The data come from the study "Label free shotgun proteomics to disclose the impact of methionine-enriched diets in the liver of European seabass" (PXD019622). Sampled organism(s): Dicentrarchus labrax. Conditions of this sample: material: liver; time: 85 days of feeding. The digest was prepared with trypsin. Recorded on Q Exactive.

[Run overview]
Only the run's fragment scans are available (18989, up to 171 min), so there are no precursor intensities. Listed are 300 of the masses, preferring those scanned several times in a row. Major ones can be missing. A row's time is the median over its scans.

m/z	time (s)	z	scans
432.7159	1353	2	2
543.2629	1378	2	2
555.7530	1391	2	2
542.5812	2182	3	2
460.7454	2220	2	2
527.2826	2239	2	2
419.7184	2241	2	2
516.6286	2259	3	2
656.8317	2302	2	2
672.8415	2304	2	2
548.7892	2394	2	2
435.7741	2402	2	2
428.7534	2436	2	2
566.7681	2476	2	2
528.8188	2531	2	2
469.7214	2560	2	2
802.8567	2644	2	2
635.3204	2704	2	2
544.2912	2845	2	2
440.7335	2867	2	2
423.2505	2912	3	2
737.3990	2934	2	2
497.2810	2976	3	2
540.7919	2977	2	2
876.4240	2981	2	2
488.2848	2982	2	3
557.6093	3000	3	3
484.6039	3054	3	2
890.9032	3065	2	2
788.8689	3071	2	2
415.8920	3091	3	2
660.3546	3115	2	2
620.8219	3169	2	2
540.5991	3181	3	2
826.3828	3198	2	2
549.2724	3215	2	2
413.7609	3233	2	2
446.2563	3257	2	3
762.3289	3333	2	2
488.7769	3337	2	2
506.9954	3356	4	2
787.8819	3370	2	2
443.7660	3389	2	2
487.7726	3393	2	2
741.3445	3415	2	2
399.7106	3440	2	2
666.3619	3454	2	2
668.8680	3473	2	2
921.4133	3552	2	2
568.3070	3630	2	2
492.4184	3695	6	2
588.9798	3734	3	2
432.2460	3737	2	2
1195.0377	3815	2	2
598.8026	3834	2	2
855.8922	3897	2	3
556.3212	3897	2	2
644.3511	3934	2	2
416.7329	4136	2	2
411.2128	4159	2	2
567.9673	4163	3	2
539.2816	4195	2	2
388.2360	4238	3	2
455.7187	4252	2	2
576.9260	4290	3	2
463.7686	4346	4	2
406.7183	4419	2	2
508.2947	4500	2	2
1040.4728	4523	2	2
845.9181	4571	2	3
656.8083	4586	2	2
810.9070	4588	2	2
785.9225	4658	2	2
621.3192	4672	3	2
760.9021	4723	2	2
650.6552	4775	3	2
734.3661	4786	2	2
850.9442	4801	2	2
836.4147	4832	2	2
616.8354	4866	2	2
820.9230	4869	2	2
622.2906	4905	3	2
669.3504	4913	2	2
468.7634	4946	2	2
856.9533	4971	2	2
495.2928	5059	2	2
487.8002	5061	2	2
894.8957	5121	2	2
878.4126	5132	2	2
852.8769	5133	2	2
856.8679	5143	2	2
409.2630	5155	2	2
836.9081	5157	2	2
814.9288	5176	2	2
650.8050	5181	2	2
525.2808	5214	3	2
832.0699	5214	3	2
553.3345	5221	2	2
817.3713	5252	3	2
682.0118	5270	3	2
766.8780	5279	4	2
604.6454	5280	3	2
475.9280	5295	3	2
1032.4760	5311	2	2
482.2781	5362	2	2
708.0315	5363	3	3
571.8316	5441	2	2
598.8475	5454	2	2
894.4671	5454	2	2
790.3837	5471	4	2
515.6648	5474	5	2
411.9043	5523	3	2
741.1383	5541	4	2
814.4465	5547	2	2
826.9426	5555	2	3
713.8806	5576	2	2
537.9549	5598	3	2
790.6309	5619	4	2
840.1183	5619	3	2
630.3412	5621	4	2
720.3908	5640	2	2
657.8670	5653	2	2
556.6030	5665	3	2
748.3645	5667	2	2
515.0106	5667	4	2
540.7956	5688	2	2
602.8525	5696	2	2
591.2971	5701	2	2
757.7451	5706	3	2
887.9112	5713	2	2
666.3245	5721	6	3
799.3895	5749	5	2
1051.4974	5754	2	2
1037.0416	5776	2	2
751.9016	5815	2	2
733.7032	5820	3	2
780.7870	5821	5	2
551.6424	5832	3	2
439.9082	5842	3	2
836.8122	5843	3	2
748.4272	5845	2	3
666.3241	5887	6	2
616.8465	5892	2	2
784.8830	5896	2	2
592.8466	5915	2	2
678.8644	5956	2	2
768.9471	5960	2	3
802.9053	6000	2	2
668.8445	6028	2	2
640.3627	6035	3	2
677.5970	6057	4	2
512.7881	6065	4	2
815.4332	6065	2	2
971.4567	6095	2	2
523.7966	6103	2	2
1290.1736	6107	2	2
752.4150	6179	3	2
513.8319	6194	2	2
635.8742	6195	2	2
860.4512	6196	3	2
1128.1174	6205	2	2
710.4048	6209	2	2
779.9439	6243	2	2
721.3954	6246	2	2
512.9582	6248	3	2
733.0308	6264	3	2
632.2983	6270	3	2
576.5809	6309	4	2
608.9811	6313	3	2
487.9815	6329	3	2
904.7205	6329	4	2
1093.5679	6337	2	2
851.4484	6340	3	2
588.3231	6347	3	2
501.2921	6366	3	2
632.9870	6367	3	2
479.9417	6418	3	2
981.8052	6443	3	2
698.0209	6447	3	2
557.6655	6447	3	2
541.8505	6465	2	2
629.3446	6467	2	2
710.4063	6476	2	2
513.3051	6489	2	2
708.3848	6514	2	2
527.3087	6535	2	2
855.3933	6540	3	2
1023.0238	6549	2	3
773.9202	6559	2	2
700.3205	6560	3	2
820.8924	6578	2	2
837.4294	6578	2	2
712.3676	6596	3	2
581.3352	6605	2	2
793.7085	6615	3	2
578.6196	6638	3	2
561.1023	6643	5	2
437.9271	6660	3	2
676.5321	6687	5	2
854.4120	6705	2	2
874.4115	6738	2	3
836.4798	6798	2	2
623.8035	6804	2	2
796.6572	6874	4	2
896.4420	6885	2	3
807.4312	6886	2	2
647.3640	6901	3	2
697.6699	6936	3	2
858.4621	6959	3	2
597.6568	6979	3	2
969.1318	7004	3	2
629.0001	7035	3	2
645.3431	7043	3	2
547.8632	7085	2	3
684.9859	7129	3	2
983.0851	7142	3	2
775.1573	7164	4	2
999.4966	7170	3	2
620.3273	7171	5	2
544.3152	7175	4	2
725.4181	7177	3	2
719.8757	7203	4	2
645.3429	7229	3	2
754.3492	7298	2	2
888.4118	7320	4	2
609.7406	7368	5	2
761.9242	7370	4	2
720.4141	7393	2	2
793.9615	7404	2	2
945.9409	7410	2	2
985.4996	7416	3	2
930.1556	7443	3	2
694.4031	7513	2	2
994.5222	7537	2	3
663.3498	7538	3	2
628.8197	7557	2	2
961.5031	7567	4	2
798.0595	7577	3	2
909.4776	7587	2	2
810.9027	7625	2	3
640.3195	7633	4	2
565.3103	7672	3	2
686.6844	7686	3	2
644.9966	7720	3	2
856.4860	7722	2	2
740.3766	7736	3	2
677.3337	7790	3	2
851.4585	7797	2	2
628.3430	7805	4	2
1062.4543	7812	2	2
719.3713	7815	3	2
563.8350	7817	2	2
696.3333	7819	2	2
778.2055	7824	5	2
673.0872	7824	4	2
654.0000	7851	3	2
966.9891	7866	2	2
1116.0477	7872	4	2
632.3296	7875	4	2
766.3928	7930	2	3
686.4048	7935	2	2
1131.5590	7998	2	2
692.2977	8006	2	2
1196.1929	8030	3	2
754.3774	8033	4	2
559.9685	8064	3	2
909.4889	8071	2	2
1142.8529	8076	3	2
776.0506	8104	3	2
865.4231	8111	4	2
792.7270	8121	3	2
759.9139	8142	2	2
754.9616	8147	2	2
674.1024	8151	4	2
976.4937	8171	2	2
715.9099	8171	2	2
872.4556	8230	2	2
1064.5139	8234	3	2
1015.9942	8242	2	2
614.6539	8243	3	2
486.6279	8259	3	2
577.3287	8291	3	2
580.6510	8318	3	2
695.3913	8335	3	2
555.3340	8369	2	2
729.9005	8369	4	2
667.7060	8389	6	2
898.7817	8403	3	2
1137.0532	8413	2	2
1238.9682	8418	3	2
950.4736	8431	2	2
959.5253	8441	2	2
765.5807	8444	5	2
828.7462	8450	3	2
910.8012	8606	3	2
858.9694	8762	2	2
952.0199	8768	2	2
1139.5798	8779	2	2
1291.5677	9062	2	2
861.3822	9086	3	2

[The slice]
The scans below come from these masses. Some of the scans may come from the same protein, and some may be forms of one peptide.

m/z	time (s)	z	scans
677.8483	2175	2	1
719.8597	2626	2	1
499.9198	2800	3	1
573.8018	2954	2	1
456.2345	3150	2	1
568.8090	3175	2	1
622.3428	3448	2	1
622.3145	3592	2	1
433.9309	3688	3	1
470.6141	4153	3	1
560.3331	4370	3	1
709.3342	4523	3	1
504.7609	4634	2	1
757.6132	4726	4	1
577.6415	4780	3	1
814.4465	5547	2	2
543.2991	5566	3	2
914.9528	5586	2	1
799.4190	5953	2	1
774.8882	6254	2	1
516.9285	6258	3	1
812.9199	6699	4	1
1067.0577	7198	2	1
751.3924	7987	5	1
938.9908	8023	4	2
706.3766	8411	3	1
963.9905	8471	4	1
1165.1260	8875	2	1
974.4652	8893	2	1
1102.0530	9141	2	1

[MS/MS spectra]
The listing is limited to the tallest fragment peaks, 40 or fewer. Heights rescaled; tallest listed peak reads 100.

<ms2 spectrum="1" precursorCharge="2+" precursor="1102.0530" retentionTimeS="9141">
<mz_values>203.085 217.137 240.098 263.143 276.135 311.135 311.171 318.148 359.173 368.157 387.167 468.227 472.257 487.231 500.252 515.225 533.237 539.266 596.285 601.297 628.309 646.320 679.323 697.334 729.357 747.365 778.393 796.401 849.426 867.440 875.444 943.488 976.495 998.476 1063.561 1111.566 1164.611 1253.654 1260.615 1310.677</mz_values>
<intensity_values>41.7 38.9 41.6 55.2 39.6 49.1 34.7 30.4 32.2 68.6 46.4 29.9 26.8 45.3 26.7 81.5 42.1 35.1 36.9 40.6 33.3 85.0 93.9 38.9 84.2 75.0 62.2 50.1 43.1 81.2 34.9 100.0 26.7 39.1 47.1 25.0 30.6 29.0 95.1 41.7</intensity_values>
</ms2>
Sequence: EQAGFITPVPGGVGPMTVAMLM
Estimated probability: 0.90
Fragment ions:
y2	263.14
y13	1260.62
b5	533.24
b6	646.32
b7	747.37
b9	943.49
b13	1253.65
b14	1310.68
b2-H2O	240.10
b3-H2O	311.14
b4-H2O	368.16
b5-H2O	515.23
b6-H2O	628.31
b7-H2O	729.36
internal-AM	203.09
internal-AGF	276.14
internal-VPGG	311.17
internal-GPMT	387.17
internal-PMTVA	500.25

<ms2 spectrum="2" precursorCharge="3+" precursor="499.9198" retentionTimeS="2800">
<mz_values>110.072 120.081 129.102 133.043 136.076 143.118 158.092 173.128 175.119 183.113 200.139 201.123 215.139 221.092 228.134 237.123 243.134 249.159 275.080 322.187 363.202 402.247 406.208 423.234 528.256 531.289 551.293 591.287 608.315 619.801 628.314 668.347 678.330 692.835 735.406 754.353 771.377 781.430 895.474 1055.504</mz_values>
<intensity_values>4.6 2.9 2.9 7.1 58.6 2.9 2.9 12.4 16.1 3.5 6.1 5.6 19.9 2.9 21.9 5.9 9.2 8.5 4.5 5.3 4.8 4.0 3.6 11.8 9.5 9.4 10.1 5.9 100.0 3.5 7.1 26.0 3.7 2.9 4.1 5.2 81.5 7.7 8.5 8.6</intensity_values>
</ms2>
Sequence: LESLC(+57.02)NIHENIR
Estimated probability: 0.99
Fragment ions:
y1	175.12
y3	402.25
y4	531.29
y5	668.35
y6	781.43
y7	895.47
y8	1055.50
y8(2+)	528.26
y10(2+)	628.31
y11(2+)	692.84
b2	243.13
y1-NH3	158.09
y10-NH3(2+)	619.80
a2	215.14
immonium H	110.07
immonium C(cam)	133.04

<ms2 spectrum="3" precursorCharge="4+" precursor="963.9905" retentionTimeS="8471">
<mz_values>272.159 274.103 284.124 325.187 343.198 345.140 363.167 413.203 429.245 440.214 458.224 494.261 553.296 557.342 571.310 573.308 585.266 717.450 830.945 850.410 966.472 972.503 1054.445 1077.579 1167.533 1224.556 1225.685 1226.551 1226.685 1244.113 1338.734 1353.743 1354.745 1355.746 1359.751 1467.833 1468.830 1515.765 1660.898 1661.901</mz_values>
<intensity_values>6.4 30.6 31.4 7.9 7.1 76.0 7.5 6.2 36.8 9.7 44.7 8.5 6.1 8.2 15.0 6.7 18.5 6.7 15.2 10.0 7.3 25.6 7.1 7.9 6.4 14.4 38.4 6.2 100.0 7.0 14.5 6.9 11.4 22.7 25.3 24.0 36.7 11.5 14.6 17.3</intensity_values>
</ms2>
Sequence: SQGEKEMYTLGITNFPIPGEPGFPLNAMYLKPANK
Estimated probability: 0.90
Fragment ions:
y4	429.25
y5	557.34
y12	1359.75
y15	1660.90
y15(2+)	830.95
y18(2+)	972.50
y20(2+)	1077.58
b9	1054.45
b10	1167.53
b11	1224.56
b15(2+)	850.41
internal-TLG	272.16
internal-PGE	284.12
internal-PLN	325.19
internal-TNF	363.17
internal-PIPGE	494.26
internal-PGEPGF	585.27
y15 M+1	1661.90

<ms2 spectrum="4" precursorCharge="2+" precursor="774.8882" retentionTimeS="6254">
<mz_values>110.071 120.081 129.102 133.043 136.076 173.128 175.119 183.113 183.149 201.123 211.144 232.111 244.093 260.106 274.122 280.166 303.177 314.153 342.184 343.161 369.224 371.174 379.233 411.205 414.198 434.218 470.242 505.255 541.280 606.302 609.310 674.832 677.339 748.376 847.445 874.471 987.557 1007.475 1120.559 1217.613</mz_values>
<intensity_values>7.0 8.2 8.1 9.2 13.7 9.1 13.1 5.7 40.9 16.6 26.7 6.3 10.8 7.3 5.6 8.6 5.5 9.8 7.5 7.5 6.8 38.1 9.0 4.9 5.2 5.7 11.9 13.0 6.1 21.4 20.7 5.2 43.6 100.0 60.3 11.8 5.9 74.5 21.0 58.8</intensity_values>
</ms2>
Sequence: LSMPLC(+57.02)VAATAMQR
Estimated probability: 0.99
Fragment ions:
y1	175.12
y2	303.18
y3	434.22
y4	505.26
y5	606.30
y6	677.34
y7	748.38
y8	847.45
y9	1007.48
y10	1120.56
y11	1217.61
y11(2+)	609.31
y12(2+)	674.83
b2	201.12
b2-H2O	183.11
b3-H2O	314.15
b4-H2O	411.21
a2	173.13
internal-PL-CO	183.15
internal-PL	211.14
internal-C(+57.02)V-CO	232.11
internal-C(+57.02)V	260.11
internal-LC(+57.02)	274.12
internal-MPL	342.18
internal-PLC(+57.02)	371.17
internal-PLC(+57.02)V	470.24
internal-PLC(+57.02)VA	541.28
immonium C(cam)	133.04
Likely interfering peptide: DQVAFITGGGSGIGLR (2+), giving b2 244.09, b3 343.16, b4 414.20, y10 874.47, y11 987.56

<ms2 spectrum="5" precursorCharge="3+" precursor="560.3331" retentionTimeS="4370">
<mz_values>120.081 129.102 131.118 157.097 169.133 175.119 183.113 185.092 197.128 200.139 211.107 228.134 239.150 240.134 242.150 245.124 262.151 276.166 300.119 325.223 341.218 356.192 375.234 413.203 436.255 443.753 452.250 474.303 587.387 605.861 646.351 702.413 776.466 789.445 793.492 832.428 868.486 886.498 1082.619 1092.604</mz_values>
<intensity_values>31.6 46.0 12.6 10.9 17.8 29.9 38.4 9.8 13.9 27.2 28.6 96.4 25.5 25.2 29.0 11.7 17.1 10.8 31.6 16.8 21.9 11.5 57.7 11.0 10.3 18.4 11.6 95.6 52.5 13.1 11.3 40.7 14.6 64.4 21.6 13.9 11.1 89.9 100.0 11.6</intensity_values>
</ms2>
Sequence: LNLQKPVPSDIVISR
Estimated probability: 0.99
Fragment ions:
y1	175.12
y2	262.15
y3	375.23
y4	474.30
y5	587.39
y6	702.41
y7	789.45
y8	886.50
y8(2+)	443.75
y10	1082.62
y11(2+)	605.86
b2	228.13
b3	341.22
b7	793.49
b10	1092.60
y2-NH3	245.12
y8-H2O	868.49
b2-NH3	211.11
b4-NH3	452.25
b7-NH3	776.47
a2	200.14
internal-PS-CO	157.10
internal-PV-CO	169.13
internal-PS	185.09
internal-PV	197.13
internal-LQ	242.15
internal-PSD	300.12
internal-KPV	325.22
internal-NLQ	356.19
internal-PSDI	413.20

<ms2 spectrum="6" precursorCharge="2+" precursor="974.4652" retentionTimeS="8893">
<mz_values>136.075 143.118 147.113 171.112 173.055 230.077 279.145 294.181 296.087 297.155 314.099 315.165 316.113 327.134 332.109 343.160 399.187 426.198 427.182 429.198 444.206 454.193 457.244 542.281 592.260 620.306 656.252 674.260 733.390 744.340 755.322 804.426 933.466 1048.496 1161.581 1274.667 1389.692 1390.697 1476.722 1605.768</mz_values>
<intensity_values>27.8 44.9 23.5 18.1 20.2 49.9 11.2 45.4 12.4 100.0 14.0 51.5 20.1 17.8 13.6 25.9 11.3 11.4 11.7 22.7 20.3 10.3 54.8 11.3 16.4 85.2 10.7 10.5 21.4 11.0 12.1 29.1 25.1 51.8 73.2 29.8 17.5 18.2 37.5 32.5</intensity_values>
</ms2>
Sequence: GDGIESDIIDEAIYYFK
Estimated probability: 0.99
Fragment ions:
y1	147.11
y2	294.18
y3	457.24
y4	620.31
y5	733.39
y6	804.43
y7	933.47
y8	1048.50
y9	1161.58
y10	1274.67
y11	1389.69
y12	1476.72
y13	1605.77
b2	173.06
b3	230.08
b4	343.16
b7	674.26
b5-H2O	454.19
b7-H2O	656.25
a4	315.17
internal-GI-CO	143.12
internal-GI	171.11
internal-ESD-H2O	314.10
internal-DEA	316.11
internal-YY	327.13
internal-ESD	332.11
internal-IDEA	429.20
immonium Y	136.08
y11 M+1	1390.70

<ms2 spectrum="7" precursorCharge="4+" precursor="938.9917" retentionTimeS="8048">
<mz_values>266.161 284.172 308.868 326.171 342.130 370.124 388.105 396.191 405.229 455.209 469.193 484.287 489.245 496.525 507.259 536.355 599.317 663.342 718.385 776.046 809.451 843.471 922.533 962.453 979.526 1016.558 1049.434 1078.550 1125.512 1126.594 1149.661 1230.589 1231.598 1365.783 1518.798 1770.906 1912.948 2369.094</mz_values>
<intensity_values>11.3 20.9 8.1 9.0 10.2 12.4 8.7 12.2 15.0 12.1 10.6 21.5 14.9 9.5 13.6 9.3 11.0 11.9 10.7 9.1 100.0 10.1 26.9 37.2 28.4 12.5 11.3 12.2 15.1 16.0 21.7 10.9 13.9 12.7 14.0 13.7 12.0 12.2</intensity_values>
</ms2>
Sequence: TATEEEILHSITEVNENSSVHGLIVQLPLDSIHK
Estimated probability: 0.60
Also possible: another sequence or form 0.40
Fragment ions:
y2	284.17
y4	484.29
y5	599.32
y7	809.45
y7(2+)	405.23
y8	922.53
y10	1149.66
y2-H2O	266.16
internal-PLD	326.17
internal-PLDSIH	663.34

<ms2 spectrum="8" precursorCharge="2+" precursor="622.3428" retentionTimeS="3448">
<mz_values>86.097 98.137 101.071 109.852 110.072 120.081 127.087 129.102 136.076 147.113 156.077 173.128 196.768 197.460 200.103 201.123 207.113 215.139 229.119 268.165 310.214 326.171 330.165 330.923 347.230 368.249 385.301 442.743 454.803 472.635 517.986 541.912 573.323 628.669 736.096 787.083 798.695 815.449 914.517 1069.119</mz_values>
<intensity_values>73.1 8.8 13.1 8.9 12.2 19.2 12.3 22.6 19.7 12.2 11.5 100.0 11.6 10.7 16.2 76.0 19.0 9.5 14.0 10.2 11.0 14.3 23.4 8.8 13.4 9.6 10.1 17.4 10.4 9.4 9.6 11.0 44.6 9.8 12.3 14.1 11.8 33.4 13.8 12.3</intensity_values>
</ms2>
Sequence: TVEVLEPEVTK
Estimated probability: 0.99
Fragment ions:
y1	147.11
y3	347.23
y5	573.32
y7	815.45
y8	914.52
b2	201.12
b3	330.17
y1-H2O	129.10
a2	173.13
internal-VE	229.12
internal-PEV	326.17
immonium L/I	86.10

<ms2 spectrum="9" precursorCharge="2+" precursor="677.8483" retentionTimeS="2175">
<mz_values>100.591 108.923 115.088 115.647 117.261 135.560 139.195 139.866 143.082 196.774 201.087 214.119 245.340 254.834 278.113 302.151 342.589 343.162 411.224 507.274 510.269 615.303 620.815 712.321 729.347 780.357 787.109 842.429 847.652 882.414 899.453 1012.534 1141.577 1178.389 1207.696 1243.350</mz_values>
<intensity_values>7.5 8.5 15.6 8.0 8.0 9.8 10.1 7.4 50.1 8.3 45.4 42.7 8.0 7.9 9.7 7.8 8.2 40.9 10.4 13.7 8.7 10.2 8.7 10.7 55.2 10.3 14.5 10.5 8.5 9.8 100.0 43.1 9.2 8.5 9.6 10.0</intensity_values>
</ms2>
Sequence: AAAEIGINATHMR
Estimated probability: 0.99
Fragment ions:
y5	615.30
y6	729.35
y7	842.43
y8	899.45
y9	1012.53
y10	1141.58
b2	143.08
b3	214.12
b4	343.16
y6-NH3	712.32
a2	115.09
internal-AE	201.09

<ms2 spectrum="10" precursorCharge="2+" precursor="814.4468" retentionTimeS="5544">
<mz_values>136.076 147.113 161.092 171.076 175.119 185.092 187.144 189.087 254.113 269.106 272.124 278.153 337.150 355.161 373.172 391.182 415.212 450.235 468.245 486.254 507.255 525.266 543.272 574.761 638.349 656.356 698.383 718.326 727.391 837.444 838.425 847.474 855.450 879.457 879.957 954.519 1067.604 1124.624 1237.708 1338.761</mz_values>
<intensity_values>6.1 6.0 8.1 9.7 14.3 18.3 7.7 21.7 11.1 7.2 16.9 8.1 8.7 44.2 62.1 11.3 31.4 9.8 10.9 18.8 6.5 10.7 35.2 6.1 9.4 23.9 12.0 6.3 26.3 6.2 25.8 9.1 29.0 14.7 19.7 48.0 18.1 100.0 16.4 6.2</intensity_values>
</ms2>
Sequence: STTTIGLVQALGAHMK
Estimated probability: 0.99
Fragment ions:
y1	147.11
y2	278.15
y3	415.21
y4	486.25
y5	543.27
y6	656.36
y7	727.39
y8	855.45
y9	954.52
y10	1067.60
y11	1124.62
y12	1237.71
y13	1338.76
b2	189.09
b4	391.18
y8-NH3	838.43
b2-H2O	171.08
b3-H2O	272.12
b4-H2O	373.17
a2	161.09
internal-HM	269.11

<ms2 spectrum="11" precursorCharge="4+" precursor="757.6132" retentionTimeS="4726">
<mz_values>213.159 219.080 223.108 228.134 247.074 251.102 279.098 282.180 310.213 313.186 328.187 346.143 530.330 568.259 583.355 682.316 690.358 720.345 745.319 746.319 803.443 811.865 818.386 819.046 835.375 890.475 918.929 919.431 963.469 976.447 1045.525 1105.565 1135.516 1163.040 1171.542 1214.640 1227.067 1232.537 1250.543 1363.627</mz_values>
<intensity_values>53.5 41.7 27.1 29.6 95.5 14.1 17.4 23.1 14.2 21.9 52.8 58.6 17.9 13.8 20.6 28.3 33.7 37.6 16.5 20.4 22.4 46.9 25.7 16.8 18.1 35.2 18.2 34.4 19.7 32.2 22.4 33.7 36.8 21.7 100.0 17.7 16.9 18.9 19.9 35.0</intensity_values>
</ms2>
Sequence: LVDMVQPSQDEDRHSNASQSLC(+57.02)EIIR
Estimated probability: 0.90
Fragment ions:
y4	530.33
y5	690.36
y6	803.44
y7	890.48
y9	1105.57
y20(2+)	1171.54
b2	213.16
b3	328.19
y21-NH3(2+)	1227.07
internal-VDM	346.14

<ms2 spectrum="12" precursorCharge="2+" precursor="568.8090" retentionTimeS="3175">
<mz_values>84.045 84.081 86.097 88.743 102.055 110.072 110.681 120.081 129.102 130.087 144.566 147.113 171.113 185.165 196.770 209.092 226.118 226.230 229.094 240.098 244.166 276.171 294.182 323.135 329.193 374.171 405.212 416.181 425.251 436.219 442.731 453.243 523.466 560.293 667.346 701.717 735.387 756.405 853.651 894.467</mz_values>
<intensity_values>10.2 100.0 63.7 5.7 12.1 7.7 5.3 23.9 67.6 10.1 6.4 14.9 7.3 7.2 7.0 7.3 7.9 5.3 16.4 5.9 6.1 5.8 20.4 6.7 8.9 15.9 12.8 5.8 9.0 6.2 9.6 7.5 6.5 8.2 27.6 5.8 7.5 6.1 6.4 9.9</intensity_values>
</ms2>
Sequence: KNNIPFEFK
Estimated probability: 0.99
Fragment ions:
y1	147.11
y2	294.18
y5	667.35
y7	894.47
y1-H2O	129.10
y1-NH3	130.09
y2-H2O	276.17
y3-H2O	405.21
b2-NH3	226.12
b4-NH3	453.24
a3	329.19
precursor-NH3(2+)	560.29
internal-PFE	374.17
immonium E-H2O	84.05
immonium K-NH3	84.08
immonium L/I	86.10
immonium E	102.06
immonium F	120.08

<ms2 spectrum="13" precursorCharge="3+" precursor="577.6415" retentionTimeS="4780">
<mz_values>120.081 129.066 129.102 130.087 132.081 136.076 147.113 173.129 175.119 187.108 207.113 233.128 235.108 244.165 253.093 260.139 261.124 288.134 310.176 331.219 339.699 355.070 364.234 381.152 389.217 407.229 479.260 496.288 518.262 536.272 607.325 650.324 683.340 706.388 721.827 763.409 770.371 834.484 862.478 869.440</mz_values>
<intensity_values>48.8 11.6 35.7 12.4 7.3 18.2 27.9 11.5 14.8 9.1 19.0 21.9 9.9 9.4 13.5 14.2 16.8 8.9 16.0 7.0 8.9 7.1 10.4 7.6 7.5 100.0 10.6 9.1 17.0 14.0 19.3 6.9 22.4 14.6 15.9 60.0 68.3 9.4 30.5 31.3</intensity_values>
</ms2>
Sequence: LLHDQVGVVSFEPYK
Estimated probability: 0.99
Fragment ions:
y1	147.11
y2	310.18
y3	407.23
y4	536.27
y5	683.34
y6	770.37
y7	869.44
b3	364.23
b4	479.26
b5	607.33
b6	706.39
b7	763.41
b8	862.48
y1-H2O	129.10
y1-NH3	130.09
y3-H2O	389.22
y4-H2O	518.26
a8	834.48
internal-VS	187.11
internal-SF-CO	207.11
internal-PY-CO	233.13
internal-SF	235.11
internal-HD	253.09
internal-PY	261.12
internal-HDQ	381.15
immonium F	120.08
immonium Y	136.08

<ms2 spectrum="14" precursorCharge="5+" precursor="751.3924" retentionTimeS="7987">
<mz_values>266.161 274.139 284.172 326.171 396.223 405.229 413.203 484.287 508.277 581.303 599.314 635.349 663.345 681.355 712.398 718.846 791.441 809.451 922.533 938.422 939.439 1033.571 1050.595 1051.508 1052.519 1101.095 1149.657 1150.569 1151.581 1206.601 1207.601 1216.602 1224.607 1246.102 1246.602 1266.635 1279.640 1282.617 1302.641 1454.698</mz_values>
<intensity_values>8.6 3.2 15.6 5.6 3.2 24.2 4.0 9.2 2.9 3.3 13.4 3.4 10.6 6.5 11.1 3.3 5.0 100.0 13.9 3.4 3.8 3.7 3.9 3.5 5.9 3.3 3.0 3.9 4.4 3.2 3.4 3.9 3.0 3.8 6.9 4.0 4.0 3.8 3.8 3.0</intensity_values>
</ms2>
Sequence: TATEEEILHSITEVNENSSVHGLIVQLPLDSIHK
Estimated probability: 0.90
Fragment ions:
y2	284.17
y4	484.29
y5	599.31
y6	712.40
y7	809.45
y7(2+)	405.23
y8	922.53
y9	1050.60
y10	1149.66
b3	274.14
b11	1224.61
b13	1454.70
b23(2+)	1246.10
b24(2+)	1302.64
y2-H2O	266.16
y5-H2O	581.30
y7-H2O	791.44
y7-H2O(2+)	396.22
y9-NH3	1033.57
b11-H2O	1206.60
b13-H2O(2+)	718.85
internal-PLD	326.17
internal-PLDS	413.20
internal-PLDSIH	663.35
b11-H2O M+1	1207.60
b23(2+) M+1	1246.60

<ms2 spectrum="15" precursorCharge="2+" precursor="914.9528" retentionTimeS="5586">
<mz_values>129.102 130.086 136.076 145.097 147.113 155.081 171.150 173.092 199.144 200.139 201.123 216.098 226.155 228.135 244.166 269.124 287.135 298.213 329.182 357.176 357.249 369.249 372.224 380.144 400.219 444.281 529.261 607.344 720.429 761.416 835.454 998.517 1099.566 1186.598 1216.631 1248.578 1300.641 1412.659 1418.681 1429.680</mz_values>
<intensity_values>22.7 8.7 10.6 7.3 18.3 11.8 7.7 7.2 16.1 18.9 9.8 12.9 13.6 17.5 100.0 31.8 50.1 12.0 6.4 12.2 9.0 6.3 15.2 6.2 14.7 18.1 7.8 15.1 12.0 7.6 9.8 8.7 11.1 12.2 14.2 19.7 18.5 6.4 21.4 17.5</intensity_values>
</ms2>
Sequence: ATNLENSTYDLYSIPK
Estimated probability: 0.99
Fragment ions:
y1	147.11
y2	244.17
y3	357.25
y4	444.28
y5	607.34
y6	720.43
y7	835.45
y8	998.52
y9	1099.57
y10	1186.60
y11	1300.64
y12	1429.68
b2	173.09
b3	287.14
b4	400.22
b5	529.26
y1-H2O	129.10
y1-NH3	130.09
y2-H2O	226.16
y12-NH3	1412.66
b2-H2O	155.08
b3-H2O	269.12
a2	145.10
a4	372.22
internal-NL-CO	200.14
internal-SI	201.12
internal-TN	216.10
internal-NL	228.14
internal-TNL	329.18
internal-NLE	357.18
internal-TYD	380.14
immonium Y	136.08

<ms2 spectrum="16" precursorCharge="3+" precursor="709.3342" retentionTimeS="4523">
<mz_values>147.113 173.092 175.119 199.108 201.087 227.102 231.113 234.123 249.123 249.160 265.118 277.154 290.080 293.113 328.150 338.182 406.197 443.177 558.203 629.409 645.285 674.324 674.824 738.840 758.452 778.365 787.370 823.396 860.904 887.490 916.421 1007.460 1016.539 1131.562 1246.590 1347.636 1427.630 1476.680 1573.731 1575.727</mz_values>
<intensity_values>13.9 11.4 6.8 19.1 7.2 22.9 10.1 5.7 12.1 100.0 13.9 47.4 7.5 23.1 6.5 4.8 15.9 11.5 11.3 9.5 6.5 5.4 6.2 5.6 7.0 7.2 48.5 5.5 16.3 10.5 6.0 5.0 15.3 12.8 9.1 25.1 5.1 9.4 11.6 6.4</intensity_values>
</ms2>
Sequence: IYEFPETDDEEENRLVK
Estimated probability: 0.99
Fragment ions:
y1	147.11
y5	629.41
y6	758.45
y7	887.49
y8	1016.54
y9	1131.56
y10	1246.59
y11	1347.64
y11(2+)	674.32
y12	1476.68
y12(2+)	738.84
y13	1573.73
y13(2+)	787.37
y14(2+)	860.90
b2	277.15
b3	406.20
y13-H2O(2+)	778.37
y15-H2O(2+)	916.42
a2	249.16
internal-PE-CO	199.11
internal-PE	227.10
internal-YE-CO	265.12
internal-YE	293.11
internal-PET	328.15
internal-PETD	443.18
internal-PETDD	558.20
y11(2+) M+1	674.82

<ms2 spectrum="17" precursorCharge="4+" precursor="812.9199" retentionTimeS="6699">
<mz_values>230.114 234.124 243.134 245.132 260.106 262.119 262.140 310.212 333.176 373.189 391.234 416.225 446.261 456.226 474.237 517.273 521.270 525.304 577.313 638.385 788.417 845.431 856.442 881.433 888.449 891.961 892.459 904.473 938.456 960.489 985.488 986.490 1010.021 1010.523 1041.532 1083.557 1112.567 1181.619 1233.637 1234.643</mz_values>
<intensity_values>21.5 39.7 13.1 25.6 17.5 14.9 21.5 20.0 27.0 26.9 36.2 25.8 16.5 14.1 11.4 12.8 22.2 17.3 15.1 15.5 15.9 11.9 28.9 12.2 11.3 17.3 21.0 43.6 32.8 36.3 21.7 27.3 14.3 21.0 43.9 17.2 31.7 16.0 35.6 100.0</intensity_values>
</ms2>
Sequence: LMQTLEGNPVFVHAGPFANIAHGNSSILADK
Estimated probability: 0.99
Fragment ions:
y2	262.14
y3	333.18
y4	446.26
y9	904.47
y10	1041.53
y10(2+)	521.27
y11	1112.57
y17(2+)	856.44
y18(2+)	891.96
y19(2+)	960.49
y20(2+)	1010.02
y23(2+)	1181.62
b2	245.13
b3	373.19
b4	474.24
b10	1083.56
b4-H2O	456.23
internal-QT	230.11
internal-LE	243.13
internal-MQ	260.11
y18(2+) M+1	892.46
y20(2+) M+1	1010.52

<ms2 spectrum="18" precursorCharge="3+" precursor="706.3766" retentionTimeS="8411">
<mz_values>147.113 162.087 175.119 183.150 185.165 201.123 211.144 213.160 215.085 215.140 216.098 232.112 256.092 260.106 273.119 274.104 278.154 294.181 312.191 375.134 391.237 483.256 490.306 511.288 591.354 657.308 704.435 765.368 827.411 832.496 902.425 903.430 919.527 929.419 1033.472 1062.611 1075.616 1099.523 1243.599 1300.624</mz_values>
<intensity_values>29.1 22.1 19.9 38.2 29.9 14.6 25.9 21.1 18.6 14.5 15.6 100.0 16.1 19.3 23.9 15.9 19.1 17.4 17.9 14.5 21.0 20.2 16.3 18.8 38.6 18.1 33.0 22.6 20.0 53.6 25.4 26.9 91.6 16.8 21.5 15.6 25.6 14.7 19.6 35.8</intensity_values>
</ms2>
Sequence: SGQPITTEDLGVSGALTVLMK
Estimated probability: 0.99
Fragment ions:
y1	147.11
y2	278.15
y3	391.24
y4	490.31
y5	591.35
y6	704.44
y8	832.50
y9	919.53
y11	1075.62
b3	273.12
b5	483.26
b9	929.42
b11	1099.52
b3-NH3	256.09
internal-SGA	216.10
internal-PIT-H2O	294.18
internal-PIT	312.19
internal-PITTED	657.31

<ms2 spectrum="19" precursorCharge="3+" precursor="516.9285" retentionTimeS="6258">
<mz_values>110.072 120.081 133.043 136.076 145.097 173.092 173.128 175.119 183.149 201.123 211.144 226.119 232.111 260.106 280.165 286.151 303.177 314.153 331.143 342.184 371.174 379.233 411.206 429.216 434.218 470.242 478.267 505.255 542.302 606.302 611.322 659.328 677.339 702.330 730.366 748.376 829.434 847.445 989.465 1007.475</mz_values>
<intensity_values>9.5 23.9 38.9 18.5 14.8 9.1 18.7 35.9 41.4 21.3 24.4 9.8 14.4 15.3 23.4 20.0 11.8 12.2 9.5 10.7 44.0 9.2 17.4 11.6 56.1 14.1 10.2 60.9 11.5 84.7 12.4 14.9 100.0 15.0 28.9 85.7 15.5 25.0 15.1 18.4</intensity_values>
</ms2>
Same neutral mass as scan 4, in a different charge state and at about the same time. Recurring here: that scan's y2, y3, y4, y5, y6, y7, y8 and y9.
Sequence: LSMPLC(+57.02)VAATAMQR
Estimated probability: 0.99
Fragment ions:
y1	175.12
y2	303.18
y3	434.22
y4	505.26
y5	606.30
y6	677.34
y7	748.38
y8	847.45
y9	1007.48
b2	201.12
b4	429.22
b5	542.30
b6	702.33
y2-NH3	286.15
y6-H2O	659.33
y7-H2O	730.37
y8-H2O	829.43
y9-H2O	989.47
b3-H2O	314.15
b4-H2O	411.21
a2	173.13
internal-AT-CO	145.10
internal-AT	173.09
internal-PL-CO	183.15
internal-PL	211.14
internal-C(+57.02)V-CO	232.11
internal-C(+57.02)V	260.11
internal-C(+57.02)VA	331.14
internal-MPL	342.18
internal-PLC(+57.02)	371.17
internal-PLC(+57.02)V	470.24
immonium C(cam)	133.04

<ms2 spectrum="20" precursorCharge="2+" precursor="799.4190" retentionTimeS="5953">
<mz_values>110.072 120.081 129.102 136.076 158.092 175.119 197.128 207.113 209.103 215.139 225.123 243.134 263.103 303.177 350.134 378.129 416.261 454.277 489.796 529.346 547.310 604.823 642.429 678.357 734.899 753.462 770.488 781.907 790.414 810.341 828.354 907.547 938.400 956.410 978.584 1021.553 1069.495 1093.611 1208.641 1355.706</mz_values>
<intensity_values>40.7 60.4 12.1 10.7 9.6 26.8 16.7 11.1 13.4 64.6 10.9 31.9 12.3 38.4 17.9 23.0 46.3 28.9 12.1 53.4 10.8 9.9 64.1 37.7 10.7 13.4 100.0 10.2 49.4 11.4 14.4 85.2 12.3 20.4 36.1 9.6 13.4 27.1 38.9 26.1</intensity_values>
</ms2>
Sequence: ELFDDAHQIILGAR
Estimated probability: 0.99
Fragment ions:
y1	175.12
y3	303.18
y4	416.26
y5	529.35
y6	642.43
y7	770.49
y8	907.55
y8(2+)	454.28
y9	978.58
y9(2+)	489.80
y10	1093.61
y10(2+)	547.31
y11	1208.64
y11(2+)	604.82
y12	1355.71
y12(2+)	678.36
y13(2+)	734.90
b2	243.13
b7	828.35
b8	956.41
b9	1069.50
y1-NH3	158.09
y7-NH3	753.46
b2-H2O	225.12
b7-H2O	810.34
b8-H2O	938.40
a2	215.14
precursor-H2O(2+)	790.41
internal-AH	209.10
internal-FD	263.10
internal-FDD	378.13
immonium H	110.07
immonium F	120.08

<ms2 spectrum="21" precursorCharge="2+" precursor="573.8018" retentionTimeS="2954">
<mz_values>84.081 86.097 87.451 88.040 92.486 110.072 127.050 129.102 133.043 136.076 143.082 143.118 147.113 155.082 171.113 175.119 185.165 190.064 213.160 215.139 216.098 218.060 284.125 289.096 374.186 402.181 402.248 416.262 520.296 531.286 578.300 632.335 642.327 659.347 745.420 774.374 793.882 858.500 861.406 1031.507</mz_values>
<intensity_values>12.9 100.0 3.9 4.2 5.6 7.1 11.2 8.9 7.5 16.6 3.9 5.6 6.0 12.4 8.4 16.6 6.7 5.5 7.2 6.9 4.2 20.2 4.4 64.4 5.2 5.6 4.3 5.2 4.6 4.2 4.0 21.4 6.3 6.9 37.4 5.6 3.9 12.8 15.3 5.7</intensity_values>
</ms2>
Sequence: C(+57.02)GAIITENIR
Estimated probability: 0.99
Fragment ions:
y1	175.12
y3	402.25
y4	531.29
y5	632.34
y6	745.42
y7	858.50
b2	218.06
b3	289.10
b4	402.18
a1	133.04
a2	190.06
a4	374.19
internal-IT	215.14
immonium L/I	86.10

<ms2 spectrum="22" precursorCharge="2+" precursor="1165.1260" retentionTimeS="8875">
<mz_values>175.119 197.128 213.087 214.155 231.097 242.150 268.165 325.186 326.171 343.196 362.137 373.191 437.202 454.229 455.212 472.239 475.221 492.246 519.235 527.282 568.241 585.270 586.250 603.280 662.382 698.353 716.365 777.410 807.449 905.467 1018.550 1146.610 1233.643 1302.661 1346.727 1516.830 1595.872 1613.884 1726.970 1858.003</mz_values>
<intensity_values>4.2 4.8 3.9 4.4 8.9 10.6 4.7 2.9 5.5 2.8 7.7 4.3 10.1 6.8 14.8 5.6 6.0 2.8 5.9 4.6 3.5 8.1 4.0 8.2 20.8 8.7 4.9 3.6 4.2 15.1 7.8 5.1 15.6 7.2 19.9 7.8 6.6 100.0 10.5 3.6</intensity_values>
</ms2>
Sequence: QLTEMLPGILSQLGADSLSSLR
Estimated probability: 0.99
Fragment ions:
y1	175.12
y6	662.38
y7	777.41
y9	905.47
y10	1018.55
y11	1146.61
y12	1233.64
y13	1346.73
y15	1516.83
y16	1613.88
y16(2+)	807.45
y17	1726.97
y18	1858.00
b2	242.15
b3	343.20
b4	472.24
b5	603.28
b6	716.37
y16-H2O	1595.87
b3-H2O	325.19
b3-NH3	326.17
b4-H2O	454.23
b4-NH3	455.21
b5-H2O	585.27
b5-NH3	586.25
b6-H2O	698.35
a2	214.16
internal-TE-H2O	213.09
internal-TE	231.10
internal-LPG	268.17
internal-TEM	362.14
internal-LTEM	475.22

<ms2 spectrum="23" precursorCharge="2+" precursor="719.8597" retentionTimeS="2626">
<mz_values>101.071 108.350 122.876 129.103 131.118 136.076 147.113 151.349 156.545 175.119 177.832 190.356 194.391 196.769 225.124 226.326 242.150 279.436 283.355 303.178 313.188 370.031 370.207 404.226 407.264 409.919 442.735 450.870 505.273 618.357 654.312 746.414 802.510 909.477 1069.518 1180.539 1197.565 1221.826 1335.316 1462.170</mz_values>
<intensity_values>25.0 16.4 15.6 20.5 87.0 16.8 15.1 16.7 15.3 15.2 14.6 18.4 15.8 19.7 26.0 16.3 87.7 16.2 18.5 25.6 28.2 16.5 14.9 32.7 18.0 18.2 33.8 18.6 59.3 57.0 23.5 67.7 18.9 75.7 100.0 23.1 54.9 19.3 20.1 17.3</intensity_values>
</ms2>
Sequence: LQQC(+57.02)YQLTTAGR
Estimated probability: 0.99
Fragment ions:
y1	175.12
y3	303.18
y4	404.23
y5	505.27
y6	618.36
y7	746.41
y8	909.48
y9	1069.52
y10	1197.57
b2	242.15
b3	370.21
y10-NH3	1180.54
y11-H2O(2+)	654.31
b2-NH3	225.12
immonium Q	101.07
immonium Y	136.08

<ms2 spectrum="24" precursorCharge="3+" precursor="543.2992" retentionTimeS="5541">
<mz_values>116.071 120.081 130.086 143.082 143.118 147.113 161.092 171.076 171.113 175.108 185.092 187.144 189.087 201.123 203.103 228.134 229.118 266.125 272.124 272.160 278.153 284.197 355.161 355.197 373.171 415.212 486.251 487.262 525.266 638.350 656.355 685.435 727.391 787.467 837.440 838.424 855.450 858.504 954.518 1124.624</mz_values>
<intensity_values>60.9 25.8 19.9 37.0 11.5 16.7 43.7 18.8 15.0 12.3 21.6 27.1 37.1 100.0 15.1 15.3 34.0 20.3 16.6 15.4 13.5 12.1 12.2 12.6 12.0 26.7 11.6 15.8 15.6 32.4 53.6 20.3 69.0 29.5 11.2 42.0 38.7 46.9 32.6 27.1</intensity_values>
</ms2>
The same neutral mass as scan 10, at another charge and at about the same time. The peaks in common include that scan's y2, y3, y4, y6, y7, y8, y9 and y11.
Sequence: STTTIGLVQALGAHMK
Estimated probability: 0.99
Fragment ions:
y1	147.11
y2	278.15
y3	415.21
y4	486.25
y6	656.36
y7	727.39
y8	855.45
y9	954.52
y11	1124.62
b2	189.09
y1-NH3	130.09
y8-NH3	838.42
b2-H2O	171.08
b3-H2O	272.12
b4-H2O	373.17
a2	161.09
internal-IG-CO	143.12
internal-IG	171.11
internal-TT-CO	175.11
internal-TT-H2O	185.09
internal-TT	203.10
internal-VQ	228.13
internal-GAH	266.13
internal-TIG	272.16
internal-IGL	284.20

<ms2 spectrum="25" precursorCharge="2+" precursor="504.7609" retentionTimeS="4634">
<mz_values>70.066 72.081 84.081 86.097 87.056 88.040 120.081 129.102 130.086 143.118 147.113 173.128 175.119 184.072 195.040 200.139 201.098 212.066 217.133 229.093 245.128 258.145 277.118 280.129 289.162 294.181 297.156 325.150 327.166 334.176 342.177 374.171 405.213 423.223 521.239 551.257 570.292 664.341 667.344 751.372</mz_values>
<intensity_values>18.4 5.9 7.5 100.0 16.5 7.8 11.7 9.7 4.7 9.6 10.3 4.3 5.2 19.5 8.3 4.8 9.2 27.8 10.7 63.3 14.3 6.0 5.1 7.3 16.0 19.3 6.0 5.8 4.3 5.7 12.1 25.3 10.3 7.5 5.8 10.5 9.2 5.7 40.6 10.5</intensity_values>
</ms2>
Relative to scan 12, the neutral mass is about 128.10 Da lighter. The peaks in common include scan 12's y1, y2 and y5.
Sequence: NNIPFEFK
Estimated probability: 0.99
Fragment ions:
y1	147.11
y2	294.18
y3	423.22
y4	570.29
y5	667.34
y5(2+)	334.18
b2	229.09
b3	342.18
y1-H2O	129.10
y1-NH3	130.09
y3-H2O	405.21
b2-NH3	212.07
b3-NH3	325.15
a1	87.06
a2	201.10
internal-PF-CO	217.13
internal-PF	245.13
internal-FE	277.12
internal-PFE	374.17
internal-PFEF	521.24
immonium P	70.07
immonium K-NH3	84.08
immonium L/I	86.10
immonium F	120.08

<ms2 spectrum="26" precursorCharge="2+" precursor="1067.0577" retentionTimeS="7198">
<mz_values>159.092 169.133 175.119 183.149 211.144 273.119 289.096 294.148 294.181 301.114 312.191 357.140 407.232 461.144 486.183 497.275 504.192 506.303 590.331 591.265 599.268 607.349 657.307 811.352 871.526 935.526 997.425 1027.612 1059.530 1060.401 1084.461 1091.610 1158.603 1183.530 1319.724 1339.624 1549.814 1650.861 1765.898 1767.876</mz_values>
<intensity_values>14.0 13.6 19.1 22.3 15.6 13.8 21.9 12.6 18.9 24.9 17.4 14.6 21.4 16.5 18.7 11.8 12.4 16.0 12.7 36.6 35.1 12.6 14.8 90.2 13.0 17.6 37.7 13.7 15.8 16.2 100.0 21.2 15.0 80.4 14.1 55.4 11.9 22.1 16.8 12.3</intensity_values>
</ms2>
Compared with scan 18, the neutral mass is about 15.99 Da heavier. The peaks in common include that scan's b3. Moved by the same mass: scan 18's y2 to 294.15, y3 to 407.23, y4 to 506.30, y5 to 607.35, y9 to 935.53.
Sequence: SGQPITTEDLGVSGALTVLM(+15.99)K
Estimated probability: 0.99
Fragment ions:
y2	294.15
y3	407.23
y4	506.30
y5	607.35
y9	935.53
y11	1091.61
y13	1319.72
y15	1549.81
y16	1650.86
b3	273.12
y9-CH4SO	871.53
y11-CH4SO	1027.61

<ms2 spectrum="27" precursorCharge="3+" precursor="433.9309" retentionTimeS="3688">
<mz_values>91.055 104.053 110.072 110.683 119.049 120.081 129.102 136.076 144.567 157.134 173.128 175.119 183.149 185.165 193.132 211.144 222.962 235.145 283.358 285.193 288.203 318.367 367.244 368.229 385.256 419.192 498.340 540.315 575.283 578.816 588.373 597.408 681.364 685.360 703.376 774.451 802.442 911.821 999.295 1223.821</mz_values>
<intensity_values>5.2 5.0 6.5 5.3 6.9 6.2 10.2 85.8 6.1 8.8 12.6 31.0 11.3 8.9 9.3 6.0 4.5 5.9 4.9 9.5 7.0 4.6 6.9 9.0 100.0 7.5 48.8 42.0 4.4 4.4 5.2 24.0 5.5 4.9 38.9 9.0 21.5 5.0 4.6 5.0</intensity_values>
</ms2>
Sequence: KGVPTGYVLPIR
Estimated probability: 0.99
Fragment ions:
y1	175.12
y2	288.20
y3	385.26
y3(2+)	193.13
y4	498.34
y5	597.41
b3	285.19
b6	540.32
b7	703.38
b8	802.44
y3-H2O	367.24
y3-NH3	368.23
b7-H2O	685.36
a8	774.45
internal-LP-CO	183.15
internal-LP	211.14
internal-PTGY	419.19
immonium Y	136.08

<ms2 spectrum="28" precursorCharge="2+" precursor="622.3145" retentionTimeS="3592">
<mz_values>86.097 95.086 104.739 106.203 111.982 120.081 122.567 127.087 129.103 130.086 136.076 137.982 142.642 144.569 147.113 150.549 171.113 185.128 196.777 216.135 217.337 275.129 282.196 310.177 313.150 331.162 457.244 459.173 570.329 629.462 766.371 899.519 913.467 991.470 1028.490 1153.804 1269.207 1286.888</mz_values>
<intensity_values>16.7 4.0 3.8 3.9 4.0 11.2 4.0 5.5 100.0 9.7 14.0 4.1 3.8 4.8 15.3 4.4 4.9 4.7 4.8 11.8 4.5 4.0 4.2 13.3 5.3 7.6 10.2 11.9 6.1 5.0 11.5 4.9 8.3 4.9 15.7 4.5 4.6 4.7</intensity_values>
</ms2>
Sequence: SKDVEDLFYK
Estimated probability: 0.99
Fragment ions:
y1	147.11
y2	310.18
y3	457.24
y4	570.33
y7	913.47
y8	1028.49
b2	216.14
b3	331.16
y1-H2O	129.10
y1-NH3	130.09
b3-H2O	313.15
internal-DVED	459.17
immonium L/I	86.10
immonium F	120.08
immonium Y	136.08

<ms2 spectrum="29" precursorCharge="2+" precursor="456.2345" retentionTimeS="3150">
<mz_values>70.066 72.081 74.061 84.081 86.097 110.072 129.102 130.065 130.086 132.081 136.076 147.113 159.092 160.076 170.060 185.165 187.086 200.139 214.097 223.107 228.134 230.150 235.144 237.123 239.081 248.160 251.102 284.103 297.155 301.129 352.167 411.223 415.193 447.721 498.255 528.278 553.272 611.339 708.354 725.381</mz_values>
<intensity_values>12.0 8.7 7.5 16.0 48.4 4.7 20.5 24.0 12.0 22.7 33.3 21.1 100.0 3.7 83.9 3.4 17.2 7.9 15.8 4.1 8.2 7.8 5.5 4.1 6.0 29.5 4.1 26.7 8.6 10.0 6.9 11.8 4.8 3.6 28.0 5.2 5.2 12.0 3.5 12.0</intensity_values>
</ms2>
Sequence: WNISYTK
Estimated probability: 0.99
Fragment ions:
y1	147.11
y2	248.16
y3	411.22
y4	498.26
y5	611.34
y6	725.38
b2	301.13
y1-H2O	129.10
y1-NH3	130.09
y2-H2O	230.15
y6-NH3	708.35
b2-NH3	284.10
precursor-NH3(2+)	447.72
internal-NI-CO	200.14
internal-SY-CO	223.11
internal-NI	228.13
internal-SY	251.10
immonium T	74.06
immonium K-NH3	84.08
immonium L/I	86.10
immonium Y	136.08
immonium W	159.09

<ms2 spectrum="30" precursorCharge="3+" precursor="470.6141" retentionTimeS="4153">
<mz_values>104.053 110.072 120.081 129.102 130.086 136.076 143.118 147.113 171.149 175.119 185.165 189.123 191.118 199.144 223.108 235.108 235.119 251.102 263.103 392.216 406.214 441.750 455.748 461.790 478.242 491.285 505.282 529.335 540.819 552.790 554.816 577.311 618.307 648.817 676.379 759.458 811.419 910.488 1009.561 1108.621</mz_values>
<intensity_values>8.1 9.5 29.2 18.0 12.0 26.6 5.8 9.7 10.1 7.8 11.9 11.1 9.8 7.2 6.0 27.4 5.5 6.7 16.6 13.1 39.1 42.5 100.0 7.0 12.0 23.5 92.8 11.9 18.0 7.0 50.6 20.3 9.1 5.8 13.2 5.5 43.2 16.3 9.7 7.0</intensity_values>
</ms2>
Sequence: YSGLRPHVVVLVA
Estimated probability: 0.99
Fragment ions:
y2	189.12
b2	251.10
b5	577.31
b7	811.42
b7(2+)	406.21
b8	910.49
b8(2+)	455.75
b9	1009.56
b9(2+)	505.28
b10	1108.62
b10(2+)	554.82
a2	223.11
internal-VV-CO	171.15
internal-VV	199.14
internal-PH	235.12
immonium H	110.07
immonium Y	136.08

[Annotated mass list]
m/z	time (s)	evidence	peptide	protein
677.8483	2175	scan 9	AAAEIGINATHMR	C-1-tetrahydrofolate synthase, cytoplasmic (A0A8C4EHT1)
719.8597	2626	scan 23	LQQC(+57.02)YQLTTAGR	copa
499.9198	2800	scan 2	LESLC(+57.02)NIHENIR	copa
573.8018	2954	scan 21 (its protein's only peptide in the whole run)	C(+57.02)GAIITENIR	coagulation factor Xa (A0A8C4HAE4) (rests on one peptide)
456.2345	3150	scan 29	WNISYTK	C-1-tetrahydrofolate synthase, cytoplasmic (A0A8C4EHT1)
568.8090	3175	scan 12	KNNIPFEFK	gstt1b
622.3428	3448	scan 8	TVEVLEPEVTK	Cytoplasmic FMR1-interacting protein (A0A8C4EFA2)
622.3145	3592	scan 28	SKDVEDLFYK	a variant or close relative of Splicing factor, arginine/serine-rich 1 (A0A8C4ICC4)
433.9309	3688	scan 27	KGVPTGYVLPIR	C-1-tetrahydrofolate synthase, cytoplasmic (A0A8C4EHT1)
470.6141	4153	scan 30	YSGLRPHVVVLVA	C-1-tetrahydrofolate synthase, cytoplasmic (A0A8C4EHT1)
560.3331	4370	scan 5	LNLQKPVPSDIVISR	C-1-tetrahydrofolate synthase, cytoplasmic (A0A8C4EHT1)
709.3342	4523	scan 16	IYEFPETDDEEENRLVK	Septin (A0A8C4E0Q2)
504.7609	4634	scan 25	NNIPFEFK	gstt1b
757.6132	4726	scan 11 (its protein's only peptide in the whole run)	LVDMVQPSQDEDRHSNASQSLC(+57.02)EIIR	ppp6r3 (rests on one peptide)
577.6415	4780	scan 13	LLHDQVGVVSFEPYK	copa
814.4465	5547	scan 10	STTTIGLVQALGAHMK	C-1-tetrahydrofolate synthase, cytoplasmic (A0A8C4EHT1)
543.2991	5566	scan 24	STTTIGLVQALGAHMK	C-1-tetrahydrofolate synthase, cytoplasmic (A0A8C4EHT1)
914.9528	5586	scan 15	ATNLENSTYDLYSIPK	copa
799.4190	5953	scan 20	ELFDDAHQIILGAR	gstt1b
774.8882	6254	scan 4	LSMPLC(+57.02)VAATAMQR	hao1
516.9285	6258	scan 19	LSMPLC(+57.02)VAATAMQR	hao1
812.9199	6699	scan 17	LMQTLEGNPVFVHAGPFANIAHGNSSILADK	C-1-tetrahydrofolate synthase, cytoplasmic (A0A8C4EHT1)
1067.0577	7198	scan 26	SGQPITTEDLGVSGALTVLM(+15.99)K	C-1-tetrahydrofolate synthase, cytoplasmic (A0A8C4EHT1)
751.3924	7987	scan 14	TATEEEILHSITEVNENSSVHGLIVQLPLDSIHK	C-1-tetrahydrofolate synthase, cytoplasmic (A0A8C4EHT1)
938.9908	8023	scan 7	TATEEEILHSITEVNENSSVHGLIVQLPLDSIHK (uncertain)	C-1-tetrahydrofolate synthase, cytoplasmic (A0A8C4EHT1), if the peptide is right
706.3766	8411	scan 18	SGQPITTEDLGVSGALTVLMK	C-1-tetrahydrofolate synthase, cytoplasmic (A0A8C4EHT1)
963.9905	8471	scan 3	SQGEKEMYTLGITNFPIPGEPGFPLNAMYLKPANK	Actin-related protein 2/3 complex subunit 3 (A0A8C4ELB3)
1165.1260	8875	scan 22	QLTEMLPGILSQLGADSLSSLR	btf3l4
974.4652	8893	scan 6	GDGIESDIIDEAIYYFK	Actin-related protein 2/3 complex subunit 3 (A0A8C4ELB3)
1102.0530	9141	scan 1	EQAGFITPVPGGVGPMTVAMLM	C-1-tetrahydrofolate synthase, cytoplasmic (A0A8C4EHT1)

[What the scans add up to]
- Scans 1, 5, 9, 10, 14, 17, 18, 24, 26, 27, 29 and 30: 10 peptides of C-1-tetrahydrofolate synthase, cytoplasmic (A0A8C4EHT1). These scans cover residues 96-108, 112-145, 300-321, 340-361, 424-439, 633-653, 660-690, 724-736 and 909-920 of its 966 residues. Scan 7 may belong here too.
- Scans 2, 13, 15 and 23: 4 peptides of Coatomer subunit alpha (copa, A0A8C4DT67). These scans cover residues 383-398, 518-529, 940-954 and 1008-1019 of its 1222 residues.
- Scans 3 and 6: 2 peptides of Actin-related protein 2/3 complex subunit 3 (A0A8C4ELB3). These scans cover residues 34-50 and 89-123 of its 175 residues.
- Scans 12, 20 and 25: 3 peptides of glutathione transferase (gstt1b, A0A8P4KIW5). These scans cover residues 23-31 and 205-218 of its 241 residues.